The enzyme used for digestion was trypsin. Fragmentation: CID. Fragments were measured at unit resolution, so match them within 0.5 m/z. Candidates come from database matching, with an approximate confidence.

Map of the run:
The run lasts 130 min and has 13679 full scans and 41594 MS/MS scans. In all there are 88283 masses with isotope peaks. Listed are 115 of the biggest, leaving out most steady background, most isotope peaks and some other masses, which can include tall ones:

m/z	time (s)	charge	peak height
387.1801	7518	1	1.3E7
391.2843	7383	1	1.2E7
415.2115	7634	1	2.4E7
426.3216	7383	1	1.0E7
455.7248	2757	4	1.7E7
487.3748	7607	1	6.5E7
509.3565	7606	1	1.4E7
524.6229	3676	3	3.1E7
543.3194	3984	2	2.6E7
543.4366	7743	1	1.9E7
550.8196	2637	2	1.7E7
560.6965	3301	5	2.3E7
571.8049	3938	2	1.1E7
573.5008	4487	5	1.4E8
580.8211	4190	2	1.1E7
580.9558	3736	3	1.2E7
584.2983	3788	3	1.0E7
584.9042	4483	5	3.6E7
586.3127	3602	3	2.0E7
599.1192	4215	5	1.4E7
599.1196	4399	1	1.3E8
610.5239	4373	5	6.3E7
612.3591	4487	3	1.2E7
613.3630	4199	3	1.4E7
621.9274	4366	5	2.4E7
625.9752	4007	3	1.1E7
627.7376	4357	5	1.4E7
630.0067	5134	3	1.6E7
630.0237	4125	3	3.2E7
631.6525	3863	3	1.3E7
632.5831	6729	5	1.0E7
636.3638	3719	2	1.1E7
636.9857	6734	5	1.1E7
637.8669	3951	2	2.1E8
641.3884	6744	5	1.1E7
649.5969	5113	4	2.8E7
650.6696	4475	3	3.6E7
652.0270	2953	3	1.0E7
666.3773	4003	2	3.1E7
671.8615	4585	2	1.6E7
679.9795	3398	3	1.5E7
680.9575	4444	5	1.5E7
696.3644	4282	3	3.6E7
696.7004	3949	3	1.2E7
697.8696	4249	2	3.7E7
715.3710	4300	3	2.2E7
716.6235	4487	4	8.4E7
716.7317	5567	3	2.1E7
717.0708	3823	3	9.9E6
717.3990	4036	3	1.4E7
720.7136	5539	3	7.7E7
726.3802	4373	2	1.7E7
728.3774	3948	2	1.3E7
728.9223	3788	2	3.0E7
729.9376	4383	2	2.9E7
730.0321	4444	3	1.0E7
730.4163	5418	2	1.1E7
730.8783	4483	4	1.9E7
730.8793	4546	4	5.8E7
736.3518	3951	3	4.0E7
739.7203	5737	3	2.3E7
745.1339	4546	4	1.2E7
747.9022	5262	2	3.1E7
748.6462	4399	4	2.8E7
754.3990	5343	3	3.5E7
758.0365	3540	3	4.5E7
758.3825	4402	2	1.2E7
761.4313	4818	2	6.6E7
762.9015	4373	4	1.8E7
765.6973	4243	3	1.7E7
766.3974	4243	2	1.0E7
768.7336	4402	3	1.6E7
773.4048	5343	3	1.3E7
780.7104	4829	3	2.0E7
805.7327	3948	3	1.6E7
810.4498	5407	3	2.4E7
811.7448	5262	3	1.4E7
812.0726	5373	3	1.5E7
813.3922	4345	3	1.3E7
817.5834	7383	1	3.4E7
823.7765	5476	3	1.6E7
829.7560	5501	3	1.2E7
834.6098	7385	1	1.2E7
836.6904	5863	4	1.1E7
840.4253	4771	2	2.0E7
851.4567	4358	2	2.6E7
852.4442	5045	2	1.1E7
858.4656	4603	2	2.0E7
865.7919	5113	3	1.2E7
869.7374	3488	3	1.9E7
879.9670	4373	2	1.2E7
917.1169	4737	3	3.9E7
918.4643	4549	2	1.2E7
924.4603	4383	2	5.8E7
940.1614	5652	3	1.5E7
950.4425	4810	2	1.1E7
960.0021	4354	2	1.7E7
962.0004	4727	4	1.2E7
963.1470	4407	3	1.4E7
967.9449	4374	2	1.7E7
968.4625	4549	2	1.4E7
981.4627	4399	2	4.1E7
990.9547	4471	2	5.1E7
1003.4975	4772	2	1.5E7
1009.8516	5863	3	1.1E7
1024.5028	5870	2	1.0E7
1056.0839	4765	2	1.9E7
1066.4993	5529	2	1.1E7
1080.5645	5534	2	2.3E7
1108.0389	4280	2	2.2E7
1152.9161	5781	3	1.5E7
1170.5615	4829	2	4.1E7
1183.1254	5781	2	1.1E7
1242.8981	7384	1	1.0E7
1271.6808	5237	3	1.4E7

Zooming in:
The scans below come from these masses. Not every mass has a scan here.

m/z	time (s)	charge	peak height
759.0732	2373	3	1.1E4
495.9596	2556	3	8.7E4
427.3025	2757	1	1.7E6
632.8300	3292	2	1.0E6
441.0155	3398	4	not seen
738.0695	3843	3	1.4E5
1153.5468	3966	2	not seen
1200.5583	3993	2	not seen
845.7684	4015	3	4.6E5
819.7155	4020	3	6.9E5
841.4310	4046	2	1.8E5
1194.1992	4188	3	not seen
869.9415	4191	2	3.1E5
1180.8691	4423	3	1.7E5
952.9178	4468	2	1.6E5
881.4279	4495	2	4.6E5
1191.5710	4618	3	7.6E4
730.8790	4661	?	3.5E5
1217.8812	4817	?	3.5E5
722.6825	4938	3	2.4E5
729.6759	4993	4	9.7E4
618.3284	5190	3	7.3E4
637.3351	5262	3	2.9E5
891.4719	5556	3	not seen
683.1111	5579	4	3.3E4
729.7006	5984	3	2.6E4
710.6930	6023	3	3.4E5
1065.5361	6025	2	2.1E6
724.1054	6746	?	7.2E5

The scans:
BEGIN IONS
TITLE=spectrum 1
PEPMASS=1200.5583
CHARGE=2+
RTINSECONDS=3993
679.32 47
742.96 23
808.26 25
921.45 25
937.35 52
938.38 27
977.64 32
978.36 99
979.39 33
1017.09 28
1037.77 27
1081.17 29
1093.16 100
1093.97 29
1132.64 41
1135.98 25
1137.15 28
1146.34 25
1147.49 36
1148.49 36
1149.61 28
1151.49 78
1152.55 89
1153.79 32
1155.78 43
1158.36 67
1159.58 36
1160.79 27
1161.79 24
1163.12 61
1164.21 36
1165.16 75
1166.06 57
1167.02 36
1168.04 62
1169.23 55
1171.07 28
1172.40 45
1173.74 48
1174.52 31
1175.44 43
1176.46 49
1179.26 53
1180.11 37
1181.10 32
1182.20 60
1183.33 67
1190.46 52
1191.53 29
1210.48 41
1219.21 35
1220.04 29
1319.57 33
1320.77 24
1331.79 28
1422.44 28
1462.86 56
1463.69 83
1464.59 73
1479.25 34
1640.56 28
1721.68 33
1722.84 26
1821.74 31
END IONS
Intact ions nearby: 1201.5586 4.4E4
Likeliest peptide: SQHVQVEEGSEPDAFWEALGGK (prob. 90%)
Peaks accounted for:
679.32 → b6+
808.26 → b7+
937.35 → b8+
938.38 → b8+ M+1
978.36 → y9+
979.39 → y9+ M+1
1081.17 → b10+
1093.16 → y20++ or y10+
1190.46 → y11+
1210.48 → b11+
1319.57 → y12+
1320.77 → y12+ M+1
1422.44 → b13+
1463.69 → y14+
1464.59 → y14+ M+1
1640.56 → b15+
1721.68 → y16+
1722.84 → y16+ M+1

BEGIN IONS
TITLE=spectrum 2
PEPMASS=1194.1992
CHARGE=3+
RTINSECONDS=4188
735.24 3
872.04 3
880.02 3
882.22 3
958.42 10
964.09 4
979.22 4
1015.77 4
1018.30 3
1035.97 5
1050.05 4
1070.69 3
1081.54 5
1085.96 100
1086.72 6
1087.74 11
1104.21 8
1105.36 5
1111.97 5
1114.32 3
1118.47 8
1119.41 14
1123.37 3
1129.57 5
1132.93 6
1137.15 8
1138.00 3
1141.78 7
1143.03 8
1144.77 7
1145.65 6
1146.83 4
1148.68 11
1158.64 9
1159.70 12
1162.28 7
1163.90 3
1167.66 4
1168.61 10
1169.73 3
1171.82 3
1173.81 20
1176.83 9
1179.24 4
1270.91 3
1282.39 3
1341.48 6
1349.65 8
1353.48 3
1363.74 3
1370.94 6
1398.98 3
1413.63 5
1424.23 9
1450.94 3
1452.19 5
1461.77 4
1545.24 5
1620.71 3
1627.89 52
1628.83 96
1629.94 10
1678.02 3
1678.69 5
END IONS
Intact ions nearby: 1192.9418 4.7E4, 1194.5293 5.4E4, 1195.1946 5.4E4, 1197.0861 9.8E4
Likeliest peptide: (cam)-GLVPAGESSYDTGGENYKDADEC(cam)LLFGEEIC(cam)K (prob. 40%)
Peaks accounted for:
735.24 → y6+
1085.96 → y29+++
1173.81 → y20++
1363.74 → y23++
1452.19 → b27++
1627.89 → y29++
1628.83 → b30-H2O++

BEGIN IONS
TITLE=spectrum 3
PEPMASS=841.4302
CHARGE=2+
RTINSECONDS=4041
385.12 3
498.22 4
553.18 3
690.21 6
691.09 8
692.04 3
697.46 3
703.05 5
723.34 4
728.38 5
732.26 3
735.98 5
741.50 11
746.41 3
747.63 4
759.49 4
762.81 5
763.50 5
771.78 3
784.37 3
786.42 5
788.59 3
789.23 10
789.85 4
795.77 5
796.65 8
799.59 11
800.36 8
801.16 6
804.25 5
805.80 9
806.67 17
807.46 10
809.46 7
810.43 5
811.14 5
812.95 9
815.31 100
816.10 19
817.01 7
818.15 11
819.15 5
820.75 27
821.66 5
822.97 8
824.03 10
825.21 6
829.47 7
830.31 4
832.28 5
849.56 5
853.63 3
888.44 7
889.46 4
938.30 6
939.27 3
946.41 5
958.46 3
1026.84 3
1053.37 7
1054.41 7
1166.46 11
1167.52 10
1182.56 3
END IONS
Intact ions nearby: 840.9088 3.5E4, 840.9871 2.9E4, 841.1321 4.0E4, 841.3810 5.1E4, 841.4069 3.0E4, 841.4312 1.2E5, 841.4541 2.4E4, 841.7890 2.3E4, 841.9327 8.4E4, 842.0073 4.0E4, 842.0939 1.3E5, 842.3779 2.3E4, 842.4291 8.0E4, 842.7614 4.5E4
Likeliest peptide: SITTIIDTFHQYSR (prob. 98%)
Peaks accounted for:
385.12 → b4-H2O+
498.22 → b5-H2O+
553.18 → y4+
690.21 → y5+
691.09 → y11++
741.50 → y12++
938.30 → y7+
939.27 → y7+ M+1
1053.37 → y8+
1166.46 → y9+
1167.52 → y9+ M+1

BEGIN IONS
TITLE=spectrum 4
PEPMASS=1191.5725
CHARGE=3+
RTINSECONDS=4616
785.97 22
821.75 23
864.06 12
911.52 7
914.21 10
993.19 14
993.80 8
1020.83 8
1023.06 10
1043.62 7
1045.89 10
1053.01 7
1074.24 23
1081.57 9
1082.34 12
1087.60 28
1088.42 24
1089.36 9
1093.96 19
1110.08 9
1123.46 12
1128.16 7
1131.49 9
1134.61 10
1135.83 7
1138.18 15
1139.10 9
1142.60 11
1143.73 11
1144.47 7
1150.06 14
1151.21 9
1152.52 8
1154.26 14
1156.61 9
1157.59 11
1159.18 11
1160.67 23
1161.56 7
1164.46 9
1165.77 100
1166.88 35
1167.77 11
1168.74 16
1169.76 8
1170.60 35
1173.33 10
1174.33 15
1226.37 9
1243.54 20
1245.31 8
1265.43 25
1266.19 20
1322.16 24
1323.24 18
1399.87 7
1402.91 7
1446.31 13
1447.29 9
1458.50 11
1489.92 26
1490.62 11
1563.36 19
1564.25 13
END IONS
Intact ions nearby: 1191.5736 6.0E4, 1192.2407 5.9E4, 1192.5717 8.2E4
Likeliest peptide: FGQDFSTFLEAGVEM(ox)AGQAPSQEDRAQVVSNLK (prob. 90%)
Peaks accounted for:
914.21 → y17++
1023.06 → y19++
1043.62 → b9+
1087.60 → y20++
1093.96 → b21++
1128.16 → y21-H2O++
1144.47 → a10+
1165.77 → y22++
1243.54 → b11+
1322.16 → y25++
1399.87 → b13+
1446.31 → y27++
1489.92 → y28++
1563.36 → y29++

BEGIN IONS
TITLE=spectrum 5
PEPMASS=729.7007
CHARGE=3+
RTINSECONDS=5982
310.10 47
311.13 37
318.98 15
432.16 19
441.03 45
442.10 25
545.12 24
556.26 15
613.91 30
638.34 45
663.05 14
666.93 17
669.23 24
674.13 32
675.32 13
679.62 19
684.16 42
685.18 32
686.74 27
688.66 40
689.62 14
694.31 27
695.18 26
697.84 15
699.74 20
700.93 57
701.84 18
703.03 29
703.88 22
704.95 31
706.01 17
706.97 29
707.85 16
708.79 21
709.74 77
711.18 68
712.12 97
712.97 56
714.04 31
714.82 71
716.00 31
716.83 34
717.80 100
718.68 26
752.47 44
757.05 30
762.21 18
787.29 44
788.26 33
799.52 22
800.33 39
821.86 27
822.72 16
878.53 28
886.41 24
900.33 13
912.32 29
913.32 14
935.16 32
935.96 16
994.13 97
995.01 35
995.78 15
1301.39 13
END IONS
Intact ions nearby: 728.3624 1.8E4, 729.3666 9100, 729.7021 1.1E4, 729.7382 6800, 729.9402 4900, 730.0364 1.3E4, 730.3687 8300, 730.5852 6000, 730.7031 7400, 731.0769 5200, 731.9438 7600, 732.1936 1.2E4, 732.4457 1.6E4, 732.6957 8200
Likeliest peptide: IEAELQDIC(cam)NDVLELLD(cam)K (prob. 70%)
Peaks accounted for:
318.98 → y2+
432.16 → y3+
545.12 → y4+
556.26 → b5+
638.34 → y10++
674.13 → y5+
675.32 → y5+ M+1
684.16 → b6+
700.93 → b12++
752.47 → y12++
757.05 → b13++
787.29 → y6+
821.86 → b14++
878.53 → b15++
886.41 → y7+
912.32 → b8+
913.32 → b8+ M+1
935.16 → b16++
1301.39 → b11+

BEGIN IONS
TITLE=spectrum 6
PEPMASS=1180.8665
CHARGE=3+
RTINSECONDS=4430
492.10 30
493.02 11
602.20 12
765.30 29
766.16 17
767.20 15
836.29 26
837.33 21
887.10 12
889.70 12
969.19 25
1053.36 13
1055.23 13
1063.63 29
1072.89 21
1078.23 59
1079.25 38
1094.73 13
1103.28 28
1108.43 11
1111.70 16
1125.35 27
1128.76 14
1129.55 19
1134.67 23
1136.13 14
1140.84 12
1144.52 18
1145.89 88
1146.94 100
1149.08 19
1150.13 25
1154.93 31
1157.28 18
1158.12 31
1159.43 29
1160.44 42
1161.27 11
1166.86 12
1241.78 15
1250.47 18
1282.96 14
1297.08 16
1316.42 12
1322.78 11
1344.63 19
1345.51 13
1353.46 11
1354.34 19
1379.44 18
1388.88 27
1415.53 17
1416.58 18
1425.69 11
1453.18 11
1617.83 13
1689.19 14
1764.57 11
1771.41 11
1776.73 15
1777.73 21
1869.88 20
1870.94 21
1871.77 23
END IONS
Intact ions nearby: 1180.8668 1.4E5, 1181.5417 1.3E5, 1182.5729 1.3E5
Likeliest peptide: YLSNAYAR(cit)EEFASTC(cam)PDDEEIELAYEQVAR (prob. 20%) / YLSN(deam)AYAREEFASTC(cam)PDDEEIELAYEQVAR (prob. 10%)
Peaks accounted for (first sequence):
602.20 → y5+
765.30 → y6+
766.16 → y6+ M+1
836.29 → y7+
969.19 → y16++
1078.23 → y9+
1079.25 → y9+ M+1
1353.46 → b23++
1379.44 → y23++ or b24-H2O++
1388.88 → b24++
1415.53 → y24++
1416.58 → b12+
1689.19 → y29++
1764.57 → b15+
1776.73 → y15+

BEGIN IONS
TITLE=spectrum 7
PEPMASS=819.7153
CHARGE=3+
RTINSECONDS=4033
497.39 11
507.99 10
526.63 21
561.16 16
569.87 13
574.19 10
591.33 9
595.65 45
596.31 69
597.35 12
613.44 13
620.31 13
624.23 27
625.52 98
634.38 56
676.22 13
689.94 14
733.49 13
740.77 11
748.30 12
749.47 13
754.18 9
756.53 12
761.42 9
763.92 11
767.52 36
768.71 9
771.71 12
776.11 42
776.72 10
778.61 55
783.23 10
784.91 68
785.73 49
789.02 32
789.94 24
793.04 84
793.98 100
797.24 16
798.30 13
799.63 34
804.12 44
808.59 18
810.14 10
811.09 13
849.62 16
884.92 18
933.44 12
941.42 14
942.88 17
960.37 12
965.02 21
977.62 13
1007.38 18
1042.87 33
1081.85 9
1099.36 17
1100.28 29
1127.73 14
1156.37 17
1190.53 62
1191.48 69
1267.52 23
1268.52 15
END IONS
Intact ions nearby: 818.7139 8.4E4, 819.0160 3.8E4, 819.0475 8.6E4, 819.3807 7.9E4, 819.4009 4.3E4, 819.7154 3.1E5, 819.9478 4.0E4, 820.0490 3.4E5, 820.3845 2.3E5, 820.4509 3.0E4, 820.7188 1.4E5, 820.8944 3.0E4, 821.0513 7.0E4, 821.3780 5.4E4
Likeliest peptide: (cam)-SQHVQVEEGSEPDAFWEALGGK (prob. 30%) / SQH(cam)VQVEEGSEPDAFWEALGGK (prob. 20%) / SQHVQVEE(cam)GSEPDAFWEALGGK (prob. 10%) / SQHVQVE(cam)EGSEPDAFWEALGGK (prob. 5%)
Peaks accounted for (first sequence):
569.87 → b10++
574.19 → y6+
595.65 → y11++
620.31 → b5-NH3+
625.52 → b11-H2O++
634.38 → b11++
776.11 → b14++
797.24 → y15++
849.62 → b15++
1042.87 → b18++
1099.36 → b19++
1127.73 → b20++
1190.53 → y11+
1267.52 → b11+
1268.52 → b11+ M+1

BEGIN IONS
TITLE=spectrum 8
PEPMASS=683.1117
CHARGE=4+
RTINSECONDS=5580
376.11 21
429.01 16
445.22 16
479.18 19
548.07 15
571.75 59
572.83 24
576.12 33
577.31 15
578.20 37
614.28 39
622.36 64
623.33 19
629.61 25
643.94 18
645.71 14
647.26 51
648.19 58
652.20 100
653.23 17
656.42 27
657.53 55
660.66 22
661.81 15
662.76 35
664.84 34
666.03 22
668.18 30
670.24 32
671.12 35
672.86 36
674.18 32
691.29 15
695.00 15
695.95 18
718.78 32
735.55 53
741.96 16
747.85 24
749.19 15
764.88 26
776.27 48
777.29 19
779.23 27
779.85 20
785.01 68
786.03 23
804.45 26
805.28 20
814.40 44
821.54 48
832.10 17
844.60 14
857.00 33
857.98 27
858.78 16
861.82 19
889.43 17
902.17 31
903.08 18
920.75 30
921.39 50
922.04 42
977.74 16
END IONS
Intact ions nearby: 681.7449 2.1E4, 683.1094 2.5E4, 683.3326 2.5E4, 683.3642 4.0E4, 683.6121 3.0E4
Likeliest peptide: (cam)-KSLEGDLEDLKDQIAQLEASLSAAK (prob. 45%) / KSLEGD(cam)LEDLKDQIAQLEASLSAAK (prob. 5%) / KSLE(cam)GDLEDLKDQIAQLEASLSAAK (prob. 5%)
Peaks accounted for (first sequence):
376.11 → y4+
571.75 → b15+++
576.12 → y6+
577.31 → y6+ M+1
647.26 → y7+
652.20 → b17+++
718.78 → b19+++
764.88 → b13++
776.27 → y8+
777.29 → y8+ M+1
821.54 → b14++
857.00 → b15++
889.43 → y9+
921.39 → b16++
977.74 → b17++

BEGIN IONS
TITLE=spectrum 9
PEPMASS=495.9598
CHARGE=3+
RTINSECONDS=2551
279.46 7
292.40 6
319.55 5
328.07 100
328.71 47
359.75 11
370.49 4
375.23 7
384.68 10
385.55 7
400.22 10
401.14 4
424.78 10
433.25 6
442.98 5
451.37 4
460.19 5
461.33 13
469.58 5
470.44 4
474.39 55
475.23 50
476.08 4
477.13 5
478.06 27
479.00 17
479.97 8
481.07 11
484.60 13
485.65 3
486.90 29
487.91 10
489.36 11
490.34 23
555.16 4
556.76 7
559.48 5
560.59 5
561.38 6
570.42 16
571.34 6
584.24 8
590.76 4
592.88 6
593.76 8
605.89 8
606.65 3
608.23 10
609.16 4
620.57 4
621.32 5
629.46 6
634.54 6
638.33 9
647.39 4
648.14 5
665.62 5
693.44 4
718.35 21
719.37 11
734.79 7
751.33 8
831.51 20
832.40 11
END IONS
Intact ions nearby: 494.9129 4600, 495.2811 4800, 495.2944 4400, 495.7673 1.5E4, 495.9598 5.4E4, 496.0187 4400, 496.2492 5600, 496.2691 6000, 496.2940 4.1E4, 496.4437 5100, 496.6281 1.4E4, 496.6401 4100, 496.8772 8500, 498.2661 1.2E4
Likeliest peptide: (cam)-LRRGDLPFVVTR (prob. 45%) / LRRGD(cam)LPFVVTR (prob. 15%)
Peaks accounted for (first sequence):
328.07 → b5++
359.75 → y6++
375.23 → y3+
384.68 → b6++
474.39 → y4+
490.34 → precursor-H2O+++
621.32 → y5+
638.33 → b5-NH3+
718.35 → y6+
719.37 → y6+ M+1
831.51 → y7+
832.40 → y7+ M+1

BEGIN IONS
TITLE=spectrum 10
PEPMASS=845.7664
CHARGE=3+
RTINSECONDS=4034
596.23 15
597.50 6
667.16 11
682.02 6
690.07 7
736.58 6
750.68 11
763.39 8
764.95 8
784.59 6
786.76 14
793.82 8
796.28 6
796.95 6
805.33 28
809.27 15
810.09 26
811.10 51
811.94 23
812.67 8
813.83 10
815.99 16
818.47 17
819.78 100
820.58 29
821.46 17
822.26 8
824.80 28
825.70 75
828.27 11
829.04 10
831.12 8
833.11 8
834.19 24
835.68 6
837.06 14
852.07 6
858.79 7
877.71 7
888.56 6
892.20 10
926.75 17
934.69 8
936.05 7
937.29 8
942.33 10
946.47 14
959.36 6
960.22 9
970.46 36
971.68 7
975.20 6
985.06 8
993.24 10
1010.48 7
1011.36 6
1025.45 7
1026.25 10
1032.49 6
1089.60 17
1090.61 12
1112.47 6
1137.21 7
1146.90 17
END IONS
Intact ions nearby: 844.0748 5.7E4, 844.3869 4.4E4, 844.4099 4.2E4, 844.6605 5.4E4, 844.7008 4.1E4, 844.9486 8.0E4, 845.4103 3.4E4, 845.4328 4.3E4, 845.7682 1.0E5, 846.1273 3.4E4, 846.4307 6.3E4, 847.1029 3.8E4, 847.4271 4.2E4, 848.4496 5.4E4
Likeliest peptide: DQ(deam)LQTFSEEHPVLLTEAPLNPR (prob. 40%) / DQLQTFSEEHPVLLTEAPLNPR with an M+1 precursor (prob. 20%) / DQLQ(deam)TFSEEHPVLLTEAPLNPR (prob. 20%)
Peaks accounted for (first sequence):
596.23 → y5+
667.16 → y6+
763.39 → b13++
796.28 → y7+
811.10 → b14-H2O++
819.78 → b14++
970.46 → b17++
975.20 → y17++
1010.48 → y9+
1025.45 → y18++
1089.60 → y19++

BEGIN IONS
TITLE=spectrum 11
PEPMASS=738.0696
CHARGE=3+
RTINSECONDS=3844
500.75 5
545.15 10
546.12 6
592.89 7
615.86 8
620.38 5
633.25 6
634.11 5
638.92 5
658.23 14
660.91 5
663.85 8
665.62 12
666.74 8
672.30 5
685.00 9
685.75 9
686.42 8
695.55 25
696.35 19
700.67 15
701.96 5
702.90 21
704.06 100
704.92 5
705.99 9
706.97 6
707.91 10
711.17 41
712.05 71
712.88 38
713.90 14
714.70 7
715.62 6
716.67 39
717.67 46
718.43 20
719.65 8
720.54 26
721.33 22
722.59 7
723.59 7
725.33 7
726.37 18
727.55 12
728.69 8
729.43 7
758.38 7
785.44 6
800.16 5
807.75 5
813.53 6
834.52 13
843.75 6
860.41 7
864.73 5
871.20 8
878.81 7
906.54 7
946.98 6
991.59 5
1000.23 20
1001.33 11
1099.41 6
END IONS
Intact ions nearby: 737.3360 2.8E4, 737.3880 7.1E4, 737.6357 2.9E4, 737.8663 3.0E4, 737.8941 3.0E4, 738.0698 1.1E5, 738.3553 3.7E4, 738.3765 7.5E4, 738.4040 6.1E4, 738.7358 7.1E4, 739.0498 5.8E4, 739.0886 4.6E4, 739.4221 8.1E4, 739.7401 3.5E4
Likeliest peptide: LTSVAQELKEINQNVEIQR (prob. 98%)
Peaks accounted for:
545.15 → y4+
663.85 → b12++
700.67 → y18+++
729.43 → b7+
758.38 → y6+
834.52 → b15++
871.20 → y14++
906.54 → y15++

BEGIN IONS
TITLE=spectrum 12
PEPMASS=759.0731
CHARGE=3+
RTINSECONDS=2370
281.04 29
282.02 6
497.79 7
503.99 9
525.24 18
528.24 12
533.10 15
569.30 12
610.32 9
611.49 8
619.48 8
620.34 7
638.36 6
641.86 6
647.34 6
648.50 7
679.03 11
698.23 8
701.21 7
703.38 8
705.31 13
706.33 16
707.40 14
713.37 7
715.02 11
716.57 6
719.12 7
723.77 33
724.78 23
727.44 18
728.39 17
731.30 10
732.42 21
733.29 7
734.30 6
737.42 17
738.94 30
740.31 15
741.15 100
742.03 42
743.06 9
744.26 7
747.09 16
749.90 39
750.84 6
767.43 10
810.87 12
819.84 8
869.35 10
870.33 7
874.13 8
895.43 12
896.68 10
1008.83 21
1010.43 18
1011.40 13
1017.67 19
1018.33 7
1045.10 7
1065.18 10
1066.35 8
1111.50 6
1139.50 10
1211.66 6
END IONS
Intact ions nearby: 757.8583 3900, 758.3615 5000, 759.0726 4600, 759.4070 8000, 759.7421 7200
Likeliest peptide: (cam)-LASQAKPAAVAAENEEIGAHIK (prob. 70%)
Peaks accounted for:
497.79 → b10++
525.24 → y5+
528.24 → b5+
533.10 → b11++
569.30 → b12++
679.03 → y20+++
767.43 → y7+
895.43 → b9+
1010.43 → y9+
1011.40 → y9+ M+1
1017.67 → y20++
1065.18 → b21++
1139.50 → y10+

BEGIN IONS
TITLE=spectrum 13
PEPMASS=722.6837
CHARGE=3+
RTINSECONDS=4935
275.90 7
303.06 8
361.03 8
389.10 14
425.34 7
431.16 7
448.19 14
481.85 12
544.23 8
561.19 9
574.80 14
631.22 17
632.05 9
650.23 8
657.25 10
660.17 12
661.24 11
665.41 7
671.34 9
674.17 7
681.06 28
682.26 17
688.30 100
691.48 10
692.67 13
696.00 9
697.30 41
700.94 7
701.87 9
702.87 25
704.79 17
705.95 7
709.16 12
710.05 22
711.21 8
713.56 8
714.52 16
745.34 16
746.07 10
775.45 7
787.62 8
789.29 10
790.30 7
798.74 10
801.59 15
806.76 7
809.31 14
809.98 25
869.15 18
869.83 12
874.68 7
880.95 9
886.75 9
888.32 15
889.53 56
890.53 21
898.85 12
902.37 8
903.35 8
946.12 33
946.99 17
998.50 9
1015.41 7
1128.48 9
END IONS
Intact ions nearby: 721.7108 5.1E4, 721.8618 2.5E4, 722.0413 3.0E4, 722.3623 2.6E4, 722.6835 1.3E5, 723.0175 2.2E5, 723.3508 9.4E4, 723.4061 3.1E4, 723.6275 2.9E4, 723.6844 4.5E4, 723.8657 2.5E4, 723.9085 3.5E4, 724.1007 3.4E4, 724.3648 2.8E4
Likeliest peptide: C(cam)DLC(cam)QEVLADIGFVKN(deam)AGR (prob. 95%)
Peaks accounted for:
275.90 → b2+
303.06 → y3+
361.03 → a3+
389.10 → b3+
425.34 → y8++
481.85 → y9++
574.80 → y11++
631.22 → y12++ or y17+++
650.23 → b11-H2O++
660.17 → b5-NH3+
681.06 → y13++
688.30 → b12++
745.34 → y14++
775.45 → y7-NH3+
789.29 → b6-NH3+
809.31 → y15++
888.32 → b7-NH3+
889.53 → y16++
946.12 → y17++

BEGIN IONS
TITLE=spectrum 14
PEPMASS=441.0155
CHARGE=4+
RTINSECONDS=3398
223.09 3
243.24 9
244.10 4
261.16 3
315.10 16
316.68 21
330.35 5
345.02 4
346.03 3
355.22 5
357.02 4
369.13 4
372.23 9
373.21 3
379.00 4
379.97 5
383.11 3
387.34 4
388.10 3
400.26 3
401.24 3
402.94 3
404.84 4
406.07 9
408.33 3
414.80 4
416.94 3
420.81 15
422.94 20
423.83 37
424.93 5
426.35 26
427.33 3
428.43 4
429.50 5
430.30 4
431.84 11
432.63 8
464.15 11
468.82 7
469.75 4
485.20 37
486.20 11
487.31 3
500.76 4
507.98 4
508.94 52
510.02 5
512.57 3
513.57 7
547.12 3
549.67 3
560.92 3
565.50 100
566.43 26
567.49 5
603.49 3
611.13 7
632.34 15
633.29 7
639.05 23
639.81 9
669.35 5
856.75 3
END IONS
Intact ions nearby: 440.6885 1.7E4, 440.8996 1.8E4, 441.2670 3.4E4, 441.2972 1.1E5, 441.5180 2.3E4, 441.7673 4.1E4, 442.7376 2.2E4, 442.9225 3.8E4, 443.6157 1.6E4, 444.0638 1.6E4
Likeliest peptide: KLAEVGRVYLFLQPK (prob. 99%)
Peaks accounted for:
243.24 → y4++
316.68 → y5++
372.23 → y3+
373.21 → y3+ M+1
426.35 → b11+++
464.15 → b12+++
485.20 → y4+
486.20 → y4+ M+1
508.94 → b9++
565.50 → b10++
632.34 → y5+
633.29 → y5+ M+1
639.05 → b11++

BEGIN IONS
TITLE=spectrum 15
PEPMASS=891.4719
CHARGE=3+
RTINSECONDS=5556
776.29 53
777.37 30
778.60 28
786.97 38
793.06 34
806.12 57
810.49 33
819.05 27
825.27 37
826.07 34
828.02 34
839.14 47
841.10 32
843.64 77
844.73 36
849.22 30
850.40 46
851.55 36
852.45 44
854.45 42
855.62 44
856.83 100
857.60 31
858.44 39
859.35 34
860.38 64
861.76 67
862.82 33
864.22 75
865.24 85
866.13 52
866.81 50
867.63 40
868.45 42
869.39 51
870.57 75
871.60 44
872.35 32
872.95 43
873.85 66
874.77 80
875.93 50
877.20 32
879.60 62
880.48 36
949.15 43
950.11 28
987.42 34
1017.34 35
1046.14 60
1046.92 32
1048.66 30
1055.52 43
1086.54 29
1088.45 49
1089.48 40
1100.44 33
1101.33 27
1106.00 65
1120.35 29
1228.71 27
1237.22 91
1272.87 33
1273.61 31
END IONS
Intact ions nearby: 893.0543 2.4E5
Likeliest peptide: KSLEGDLEDLKDQIAQLEASLSAAK (prob. 90%)
Peaks accounted for:
776.29 → y8+
777.37 → y8+ M+1
786.97 → y15++
793.06 → b14++
843.64 → y16++
849.22 → y24+++
872.35 → b8+
949.15 → b17++
987.42 → b9+
1088.45 → y11+
1089.48 → y11+ M+1
1228.71 → b11+
1272.87 → y24++

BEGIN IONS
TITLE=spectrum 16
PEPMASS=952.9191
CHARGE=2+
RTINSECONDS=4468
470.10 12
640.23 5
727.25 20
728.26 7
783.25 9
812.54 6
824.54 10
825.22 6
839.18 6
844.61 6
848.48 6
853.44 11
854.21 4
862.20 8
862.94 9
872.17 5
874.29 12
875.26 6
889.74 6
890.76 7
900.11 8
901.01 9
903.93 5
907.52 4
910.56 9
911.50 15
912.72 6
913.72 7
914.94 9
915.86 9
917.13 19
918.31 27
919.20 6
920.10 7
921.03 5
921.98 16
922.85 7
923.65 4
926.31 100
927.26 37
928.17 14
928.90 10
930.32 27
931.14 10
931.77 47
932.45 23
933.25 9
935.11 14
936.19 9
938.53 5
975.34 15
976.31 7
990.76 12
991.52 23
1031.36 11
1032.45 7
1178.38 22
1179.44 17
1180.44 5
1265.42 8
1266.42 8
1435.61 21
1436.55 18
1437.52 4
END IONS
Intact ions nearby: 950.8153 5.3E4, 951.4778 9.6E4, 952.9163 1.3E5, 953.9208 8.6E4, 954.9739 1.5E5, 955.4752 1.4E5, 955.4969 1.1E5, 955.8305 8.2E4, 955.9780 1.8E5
Likeliest peptide: SFDNRYFTFSGIC(cam)QY (prob. 99%)
Peaks accounted for:
470.10 → y3+
640.23 → y5+
727.25 → y6+
728.26 → y6+ M+1
783.25 → b6+
874.29 → y7+
875.26 → y7+ M+1
930.32 → b7+
931.14 → b7+ M+1
975.34 → y8+
976.31 → y8+ M+1
1031.36 → b8+
1032.45 → b8+ M+1
1178.38 → b9+
1179.44 → b9+ M+1
1265.42 → b10+
1266.42 → b10+ M+1
1435.61 → b12+
1436.55 → b12+ M+1

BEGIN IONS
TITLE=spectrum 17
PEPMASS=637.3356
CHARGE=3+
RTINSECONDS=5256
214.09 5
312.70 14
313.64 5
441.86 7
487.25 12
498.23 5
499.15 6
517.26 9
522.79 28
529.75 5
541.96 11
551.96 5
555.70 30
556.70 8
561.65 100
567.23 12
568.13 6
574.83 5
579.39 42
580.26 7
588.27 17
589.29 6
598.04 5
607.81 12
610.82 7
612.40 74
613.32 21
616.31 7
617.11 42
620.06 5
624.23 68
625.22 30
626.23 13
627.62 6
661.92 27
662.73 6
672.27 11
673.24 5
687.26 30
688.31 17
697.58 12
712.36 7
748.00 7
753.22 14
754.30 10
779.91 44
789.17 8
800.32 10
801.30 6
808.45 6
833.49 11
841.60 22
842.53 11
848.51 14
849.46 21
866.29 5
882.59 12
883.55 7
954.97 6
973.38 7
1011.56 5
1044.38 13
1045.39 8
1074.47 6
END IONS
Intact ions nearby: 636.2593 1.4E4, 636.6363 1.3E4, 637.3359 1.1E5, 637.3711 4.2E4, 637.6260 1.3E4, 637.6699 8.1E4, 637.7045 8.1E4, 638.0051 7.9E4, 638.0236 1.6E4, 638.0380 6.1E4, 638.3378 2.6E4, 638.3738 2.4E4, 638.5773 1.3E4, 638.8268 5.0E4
Likeliest peptide: NVFDEAILAALEPPE(cam)PK (prob. 30%)
Peaks accounted for:
214.09 → b2+
312.70 → y5++
487.25 → b9++
522.79 → b10++
561.65 → y10++
579.39 → b11++
624.23 → y5+
625.22 → y5+ M+1
753.22 → y6+
789.17 → b7+
866.29 → y7+
882.59 → b16++
973.38 → b9+
1044.38 → b10+
1045.39 → b10+ M+1

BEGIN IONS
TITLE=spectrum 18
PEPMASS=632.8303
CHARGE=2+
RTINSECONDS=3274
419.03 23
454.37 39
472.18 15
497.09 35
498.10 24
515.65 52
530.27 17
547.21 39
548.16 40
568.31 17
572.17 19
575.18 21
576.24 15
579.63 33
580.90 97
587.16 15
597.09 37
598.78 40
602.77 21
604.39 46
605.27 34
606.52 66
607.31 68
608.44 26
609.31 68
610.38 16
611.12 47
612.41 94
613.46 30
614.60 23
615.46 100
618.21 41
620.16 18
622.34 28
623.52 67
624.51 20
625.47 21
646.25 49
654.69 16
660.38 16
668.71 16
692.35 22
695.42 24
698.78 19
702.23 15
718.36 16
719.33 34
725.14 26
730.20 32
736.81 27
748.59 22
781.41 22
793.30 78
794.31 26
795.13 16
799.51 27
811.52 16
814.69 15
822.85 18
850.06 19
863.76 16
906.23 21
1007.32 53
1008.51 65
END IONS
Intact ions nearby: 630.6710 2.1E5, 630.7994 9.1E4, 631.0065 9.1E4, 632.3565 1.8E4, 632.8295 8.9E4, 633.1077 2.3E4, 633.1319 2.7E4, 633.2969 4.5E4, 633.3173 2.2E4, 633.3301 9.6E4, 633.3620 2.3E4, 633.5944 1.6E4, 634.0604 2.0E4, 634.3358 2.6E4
Likeliest peptide: (cam)-SITLFVQEDR (prob. 55%)
Peaks accounted for:
419.03 → y3+
472.18 → b4+
547.21 → y4+
623.52 → precursor-H2O++
646.25 → y5+
718.36 → b6+
793.30 → y6+
794.31 → y6+ M+1
906.23 → y7+
1007.32 → y8+

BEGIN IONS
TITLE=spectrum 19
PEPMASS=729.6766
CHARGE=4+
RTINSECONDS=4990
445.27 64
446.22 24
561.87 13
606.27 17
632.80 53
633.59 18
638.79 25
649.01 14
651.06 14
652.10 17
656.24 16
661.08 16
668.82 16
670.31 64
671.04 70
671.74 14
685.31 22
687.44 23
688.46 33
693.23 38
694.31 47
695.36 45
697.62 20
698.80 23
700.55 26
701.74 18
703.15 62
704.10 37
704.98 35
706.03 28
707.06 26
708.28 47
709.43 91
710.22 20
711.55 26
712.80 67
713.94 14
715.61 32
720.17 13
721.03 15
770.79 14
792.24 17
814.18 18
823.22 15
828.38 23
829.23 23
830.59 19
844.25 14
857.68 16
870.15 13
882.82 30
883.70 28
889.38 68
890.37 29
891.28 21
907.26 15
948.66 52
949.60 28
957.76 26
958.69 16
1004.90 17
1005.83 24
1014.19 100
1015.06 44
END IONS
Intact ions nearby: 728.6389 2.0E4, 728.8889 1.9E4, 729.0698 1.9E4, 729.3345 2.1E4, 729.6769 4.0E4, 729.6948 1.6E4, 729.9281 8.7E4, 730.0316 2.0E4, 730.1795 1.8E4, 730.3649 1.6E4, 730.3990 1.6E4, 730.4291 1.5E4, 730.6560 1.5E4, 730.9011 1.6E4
Likeliest peptide: no reliable match

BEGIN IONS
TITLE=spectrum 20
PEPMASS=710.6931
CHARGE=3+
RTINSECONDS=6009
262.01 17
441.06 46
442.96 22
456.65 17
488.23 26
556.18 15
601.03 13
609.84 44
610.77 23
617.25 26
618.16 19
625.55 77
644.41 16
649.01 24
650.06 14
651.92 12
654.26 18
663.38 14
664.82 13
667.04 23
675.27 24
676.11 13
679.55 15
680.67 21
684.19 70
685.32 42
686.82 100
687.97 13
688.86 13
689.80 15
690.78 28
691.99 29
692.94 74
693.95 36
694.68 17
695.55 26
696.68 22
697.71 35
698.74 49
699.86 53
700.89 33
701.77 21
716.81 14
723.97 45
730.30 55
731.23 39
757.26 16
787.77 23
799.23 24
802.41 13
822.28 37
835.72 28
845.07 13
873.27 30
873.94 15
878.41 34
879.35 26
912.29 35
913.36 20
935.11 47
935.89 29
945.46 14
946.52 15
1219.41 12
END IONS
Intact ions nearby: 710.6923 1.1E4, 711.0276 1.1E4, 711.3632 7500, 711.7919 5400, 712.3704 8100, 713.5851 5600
Likeliest peptide: IEAELQDIC(cam)NDVLELLDK (prob. 99%)
Peaks accounted for:
262.01 → y2+
442.96 → b4+
488.23 → y4+
556.18 → b5+
609.84 → y10++
617.25 → y5+
684.19 → b6+
723.97 → y12++
730.30 → y6+
757.26 → b13++
787.77 → y13++
799.23 → b7+
822.28 → b14++
878.41 → b15++
912.29 → b8+
913.36 → b8+ M+1
935.11 → b16++

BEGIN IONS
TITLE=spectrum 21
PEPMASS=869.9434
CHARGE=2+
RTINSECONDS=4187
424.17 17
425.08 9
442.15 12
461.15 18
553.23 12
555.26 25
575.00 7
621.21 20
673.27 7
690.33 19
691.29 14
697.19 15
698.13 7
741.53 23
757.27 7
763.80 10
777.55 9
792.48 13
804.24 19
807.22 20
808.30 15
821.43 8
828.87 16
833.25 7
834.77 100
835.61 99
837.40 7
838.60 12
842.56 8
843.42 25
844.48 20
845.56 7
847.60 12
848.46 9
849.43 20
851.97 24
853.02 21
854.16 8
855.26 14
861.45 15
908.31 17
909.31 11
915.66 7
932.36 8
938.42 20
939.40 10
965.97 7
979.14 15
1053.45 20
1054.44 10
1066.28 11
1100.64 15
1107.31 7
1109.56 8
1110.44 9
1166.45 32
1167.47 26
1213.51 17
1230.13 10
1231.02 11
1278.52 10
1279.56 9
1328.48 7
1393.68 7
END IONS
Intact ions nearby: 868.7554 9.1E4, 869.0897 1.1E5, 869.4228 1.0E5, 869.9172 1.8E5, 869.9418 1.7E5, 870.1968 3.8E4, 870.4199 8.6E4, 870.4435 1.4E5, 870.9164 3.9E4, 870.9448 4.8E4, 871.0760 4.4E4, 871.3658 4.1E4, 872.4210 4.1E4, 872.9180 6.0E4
Relative to scan 3, the neutral mass is about 57.03 Da heavier. The peaks in common include scan 3's y4+, y5+, y7+, y8+, y9+ and y12++.
Likeliest peptide: (cam)-SITTIIDTFHQYSR (prob. 70%)
Peaks accounted for:
442.15 → b4-H2O+
553.23 → y4+
555.26 → b5-H2O+
575.00 → y9-H2O++
673.27 → y5-NH3+
690.33 → y5+
741.53 → y12++
837.40 → y6+
938.42 → y7+
939.40 → y7+ M+1
1053.45 → y8+
1054.44 → y8+ M+1
1166.45 → y9+
1167.47 → y9+ M+1

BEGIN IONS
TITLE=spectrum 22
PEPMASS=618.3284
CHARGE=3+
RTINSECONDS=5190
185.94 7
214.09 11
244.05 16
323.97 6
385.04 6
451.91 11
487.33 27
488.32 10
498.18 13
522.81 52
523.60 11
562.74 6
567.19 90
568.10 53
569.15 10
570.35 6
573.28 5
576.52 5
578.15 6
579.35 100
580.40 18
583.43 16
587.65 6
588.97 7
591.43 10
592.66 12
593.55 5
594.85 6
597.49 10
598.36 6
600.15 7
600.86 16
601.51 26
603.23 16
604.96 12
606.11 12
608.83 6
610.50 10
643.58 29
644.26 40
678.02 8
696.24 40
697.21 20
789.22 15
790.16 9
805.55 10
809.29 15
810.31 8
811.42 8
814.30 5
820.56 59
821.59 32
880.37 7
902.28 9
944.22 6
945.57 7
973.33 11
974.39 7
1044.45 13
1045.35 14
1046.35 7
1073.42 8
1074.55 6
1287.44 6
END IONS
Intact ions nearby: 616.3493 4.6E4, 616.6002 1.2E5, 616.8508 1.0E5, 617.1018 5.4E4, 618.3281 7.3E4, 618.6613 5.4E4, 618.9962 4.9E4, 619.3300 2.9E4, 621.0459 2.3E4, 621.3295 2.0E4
Likeliest peptide: NVFDEAILAALEPPEPK (prob. 99%)
Peaks accounted for:
185.94 → a2+
214.09 → b2+
244.05 → y2+
451.91 → b8++
487.33 → b9++
522.81 → b10++
567.19 → y5+
579.35 → b11++
644.26 → b12++
696.24 → y6+
697.21 → y6+ M+1
789.22 → b7+
790.16 → b7+ M+1
805.55 → b15++
809.29 → y7+
810.31 → y7+ M+1
820.56 → y15++
880.37 → y8+
902.28 → b8+
973.33 → b9+
974.39 → b9+ M+1
1044.45 → b10+

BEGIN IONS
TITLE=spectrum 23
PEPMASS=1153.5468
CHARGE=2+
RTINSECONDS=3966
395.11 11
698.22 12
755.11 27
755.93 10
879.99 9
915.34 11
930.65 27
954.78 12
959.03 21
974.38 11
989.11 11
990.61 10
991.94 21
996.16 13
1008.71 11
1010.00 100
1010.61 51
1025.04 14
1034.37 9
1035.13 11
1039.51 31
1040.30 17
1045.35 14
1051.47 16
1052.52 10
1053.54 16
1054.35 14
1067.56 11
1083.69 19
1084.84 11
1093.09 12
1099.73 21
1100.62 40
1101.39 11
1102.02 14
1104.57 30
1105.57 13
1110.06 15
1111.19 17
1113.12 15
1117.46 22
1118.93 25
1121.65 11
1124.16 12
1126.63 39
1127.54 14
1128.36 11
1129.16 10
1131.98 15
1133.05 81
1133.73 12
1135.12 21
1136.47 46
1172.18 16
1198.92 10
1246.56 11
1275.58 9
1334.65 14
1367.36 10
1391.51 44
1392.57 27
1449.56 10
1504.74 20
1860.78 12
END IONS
Likeliest peptide: (cam)-SNTSPEELGPLANQLTSDYGR (prob. 30%)
Peaks accounted for:
395.11 → y3+
698.22 → y6+
915.34 → b8+
930.65 → y17++
1051.47 → b10-H2O+
1052.52 → b10-H2O+ M+1
1053.54 → y9+
1334.65 → y12+
1391.51 → y13+
1392.57 → y13+ M+1
1504.74 → y14+

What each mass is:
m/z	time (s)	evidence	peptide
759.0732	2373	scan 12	(cam)-LASQAKPAAVAAENEEIGAHIK (uncertain)
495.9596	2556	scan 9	(cam)-LRRGDLPFVVTR (only a guess)
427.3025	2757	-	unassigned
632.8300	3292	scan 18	(cam)-SITLFVQEDR (uncertain)
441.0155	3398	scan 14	KLAEVGRVYLFLQPK
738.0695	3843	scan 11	LTSVAQELKEINQNVEIQR
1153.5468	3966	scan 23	(cam)-SNTSPEELGPLANQLTSDYGR (only a guess)
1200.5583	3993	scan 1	SQHVQVEEGSEPDAFWEALGGK
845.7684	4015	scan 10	DQ(deam)LQTFSEEHPVLLTEAPLNPR (modification uncertain)
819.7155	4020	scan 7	(cam)-SQHVQVEEGSEPDAFWEALGGK (only a guess)
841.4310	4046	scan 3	SITTIIDTFHQYSR
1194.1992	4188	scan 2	(cam)-GLVPAGESSYDTGGENYKDADEC(cam)LLFGEEIC(cam)K (only a guess)
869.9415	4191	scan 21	(cam)-SITTIIDTFHQYSR (uncertain)
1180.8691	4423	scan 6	YLSNAYAR(cit)EEFASTC(cam)PDDEEIELAYEQVAR (only a guess)
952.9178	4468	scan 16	SFDNRYFTFSGIC(cam)QY
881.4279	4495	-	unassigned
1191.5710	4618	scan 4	FGQDFSTFLEAGVEM(ox)AGQAPSQEDRAQVVSNLK
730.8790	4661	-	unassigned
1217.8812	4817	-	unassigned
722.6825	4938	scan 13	C(cam)DLC(cam)QEVLADIGFVKN(deam)AGR
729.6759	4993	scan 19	unassigned
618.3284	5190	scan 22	NVFDEAILAALEPPEPK
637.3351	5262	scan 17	NVFDEAILAALEPPE(cam)PK (only a guess)
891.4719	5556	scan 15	KSLEGDLEDLKDQIAQLEASLSAAK
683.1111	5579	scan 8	(cam)-KSLEGDLEDLKDQIAQLEASLSAAK (only a guess)
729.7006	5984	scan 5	IEAELQDIC(cam)NDVLELLD(cam)K (uncertain)
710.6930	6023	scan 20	IEAELQDIC(cam)NDVLELLDK
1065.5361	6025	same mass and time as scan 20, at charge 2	IEAELQDIC(cam)NDVLELLDK
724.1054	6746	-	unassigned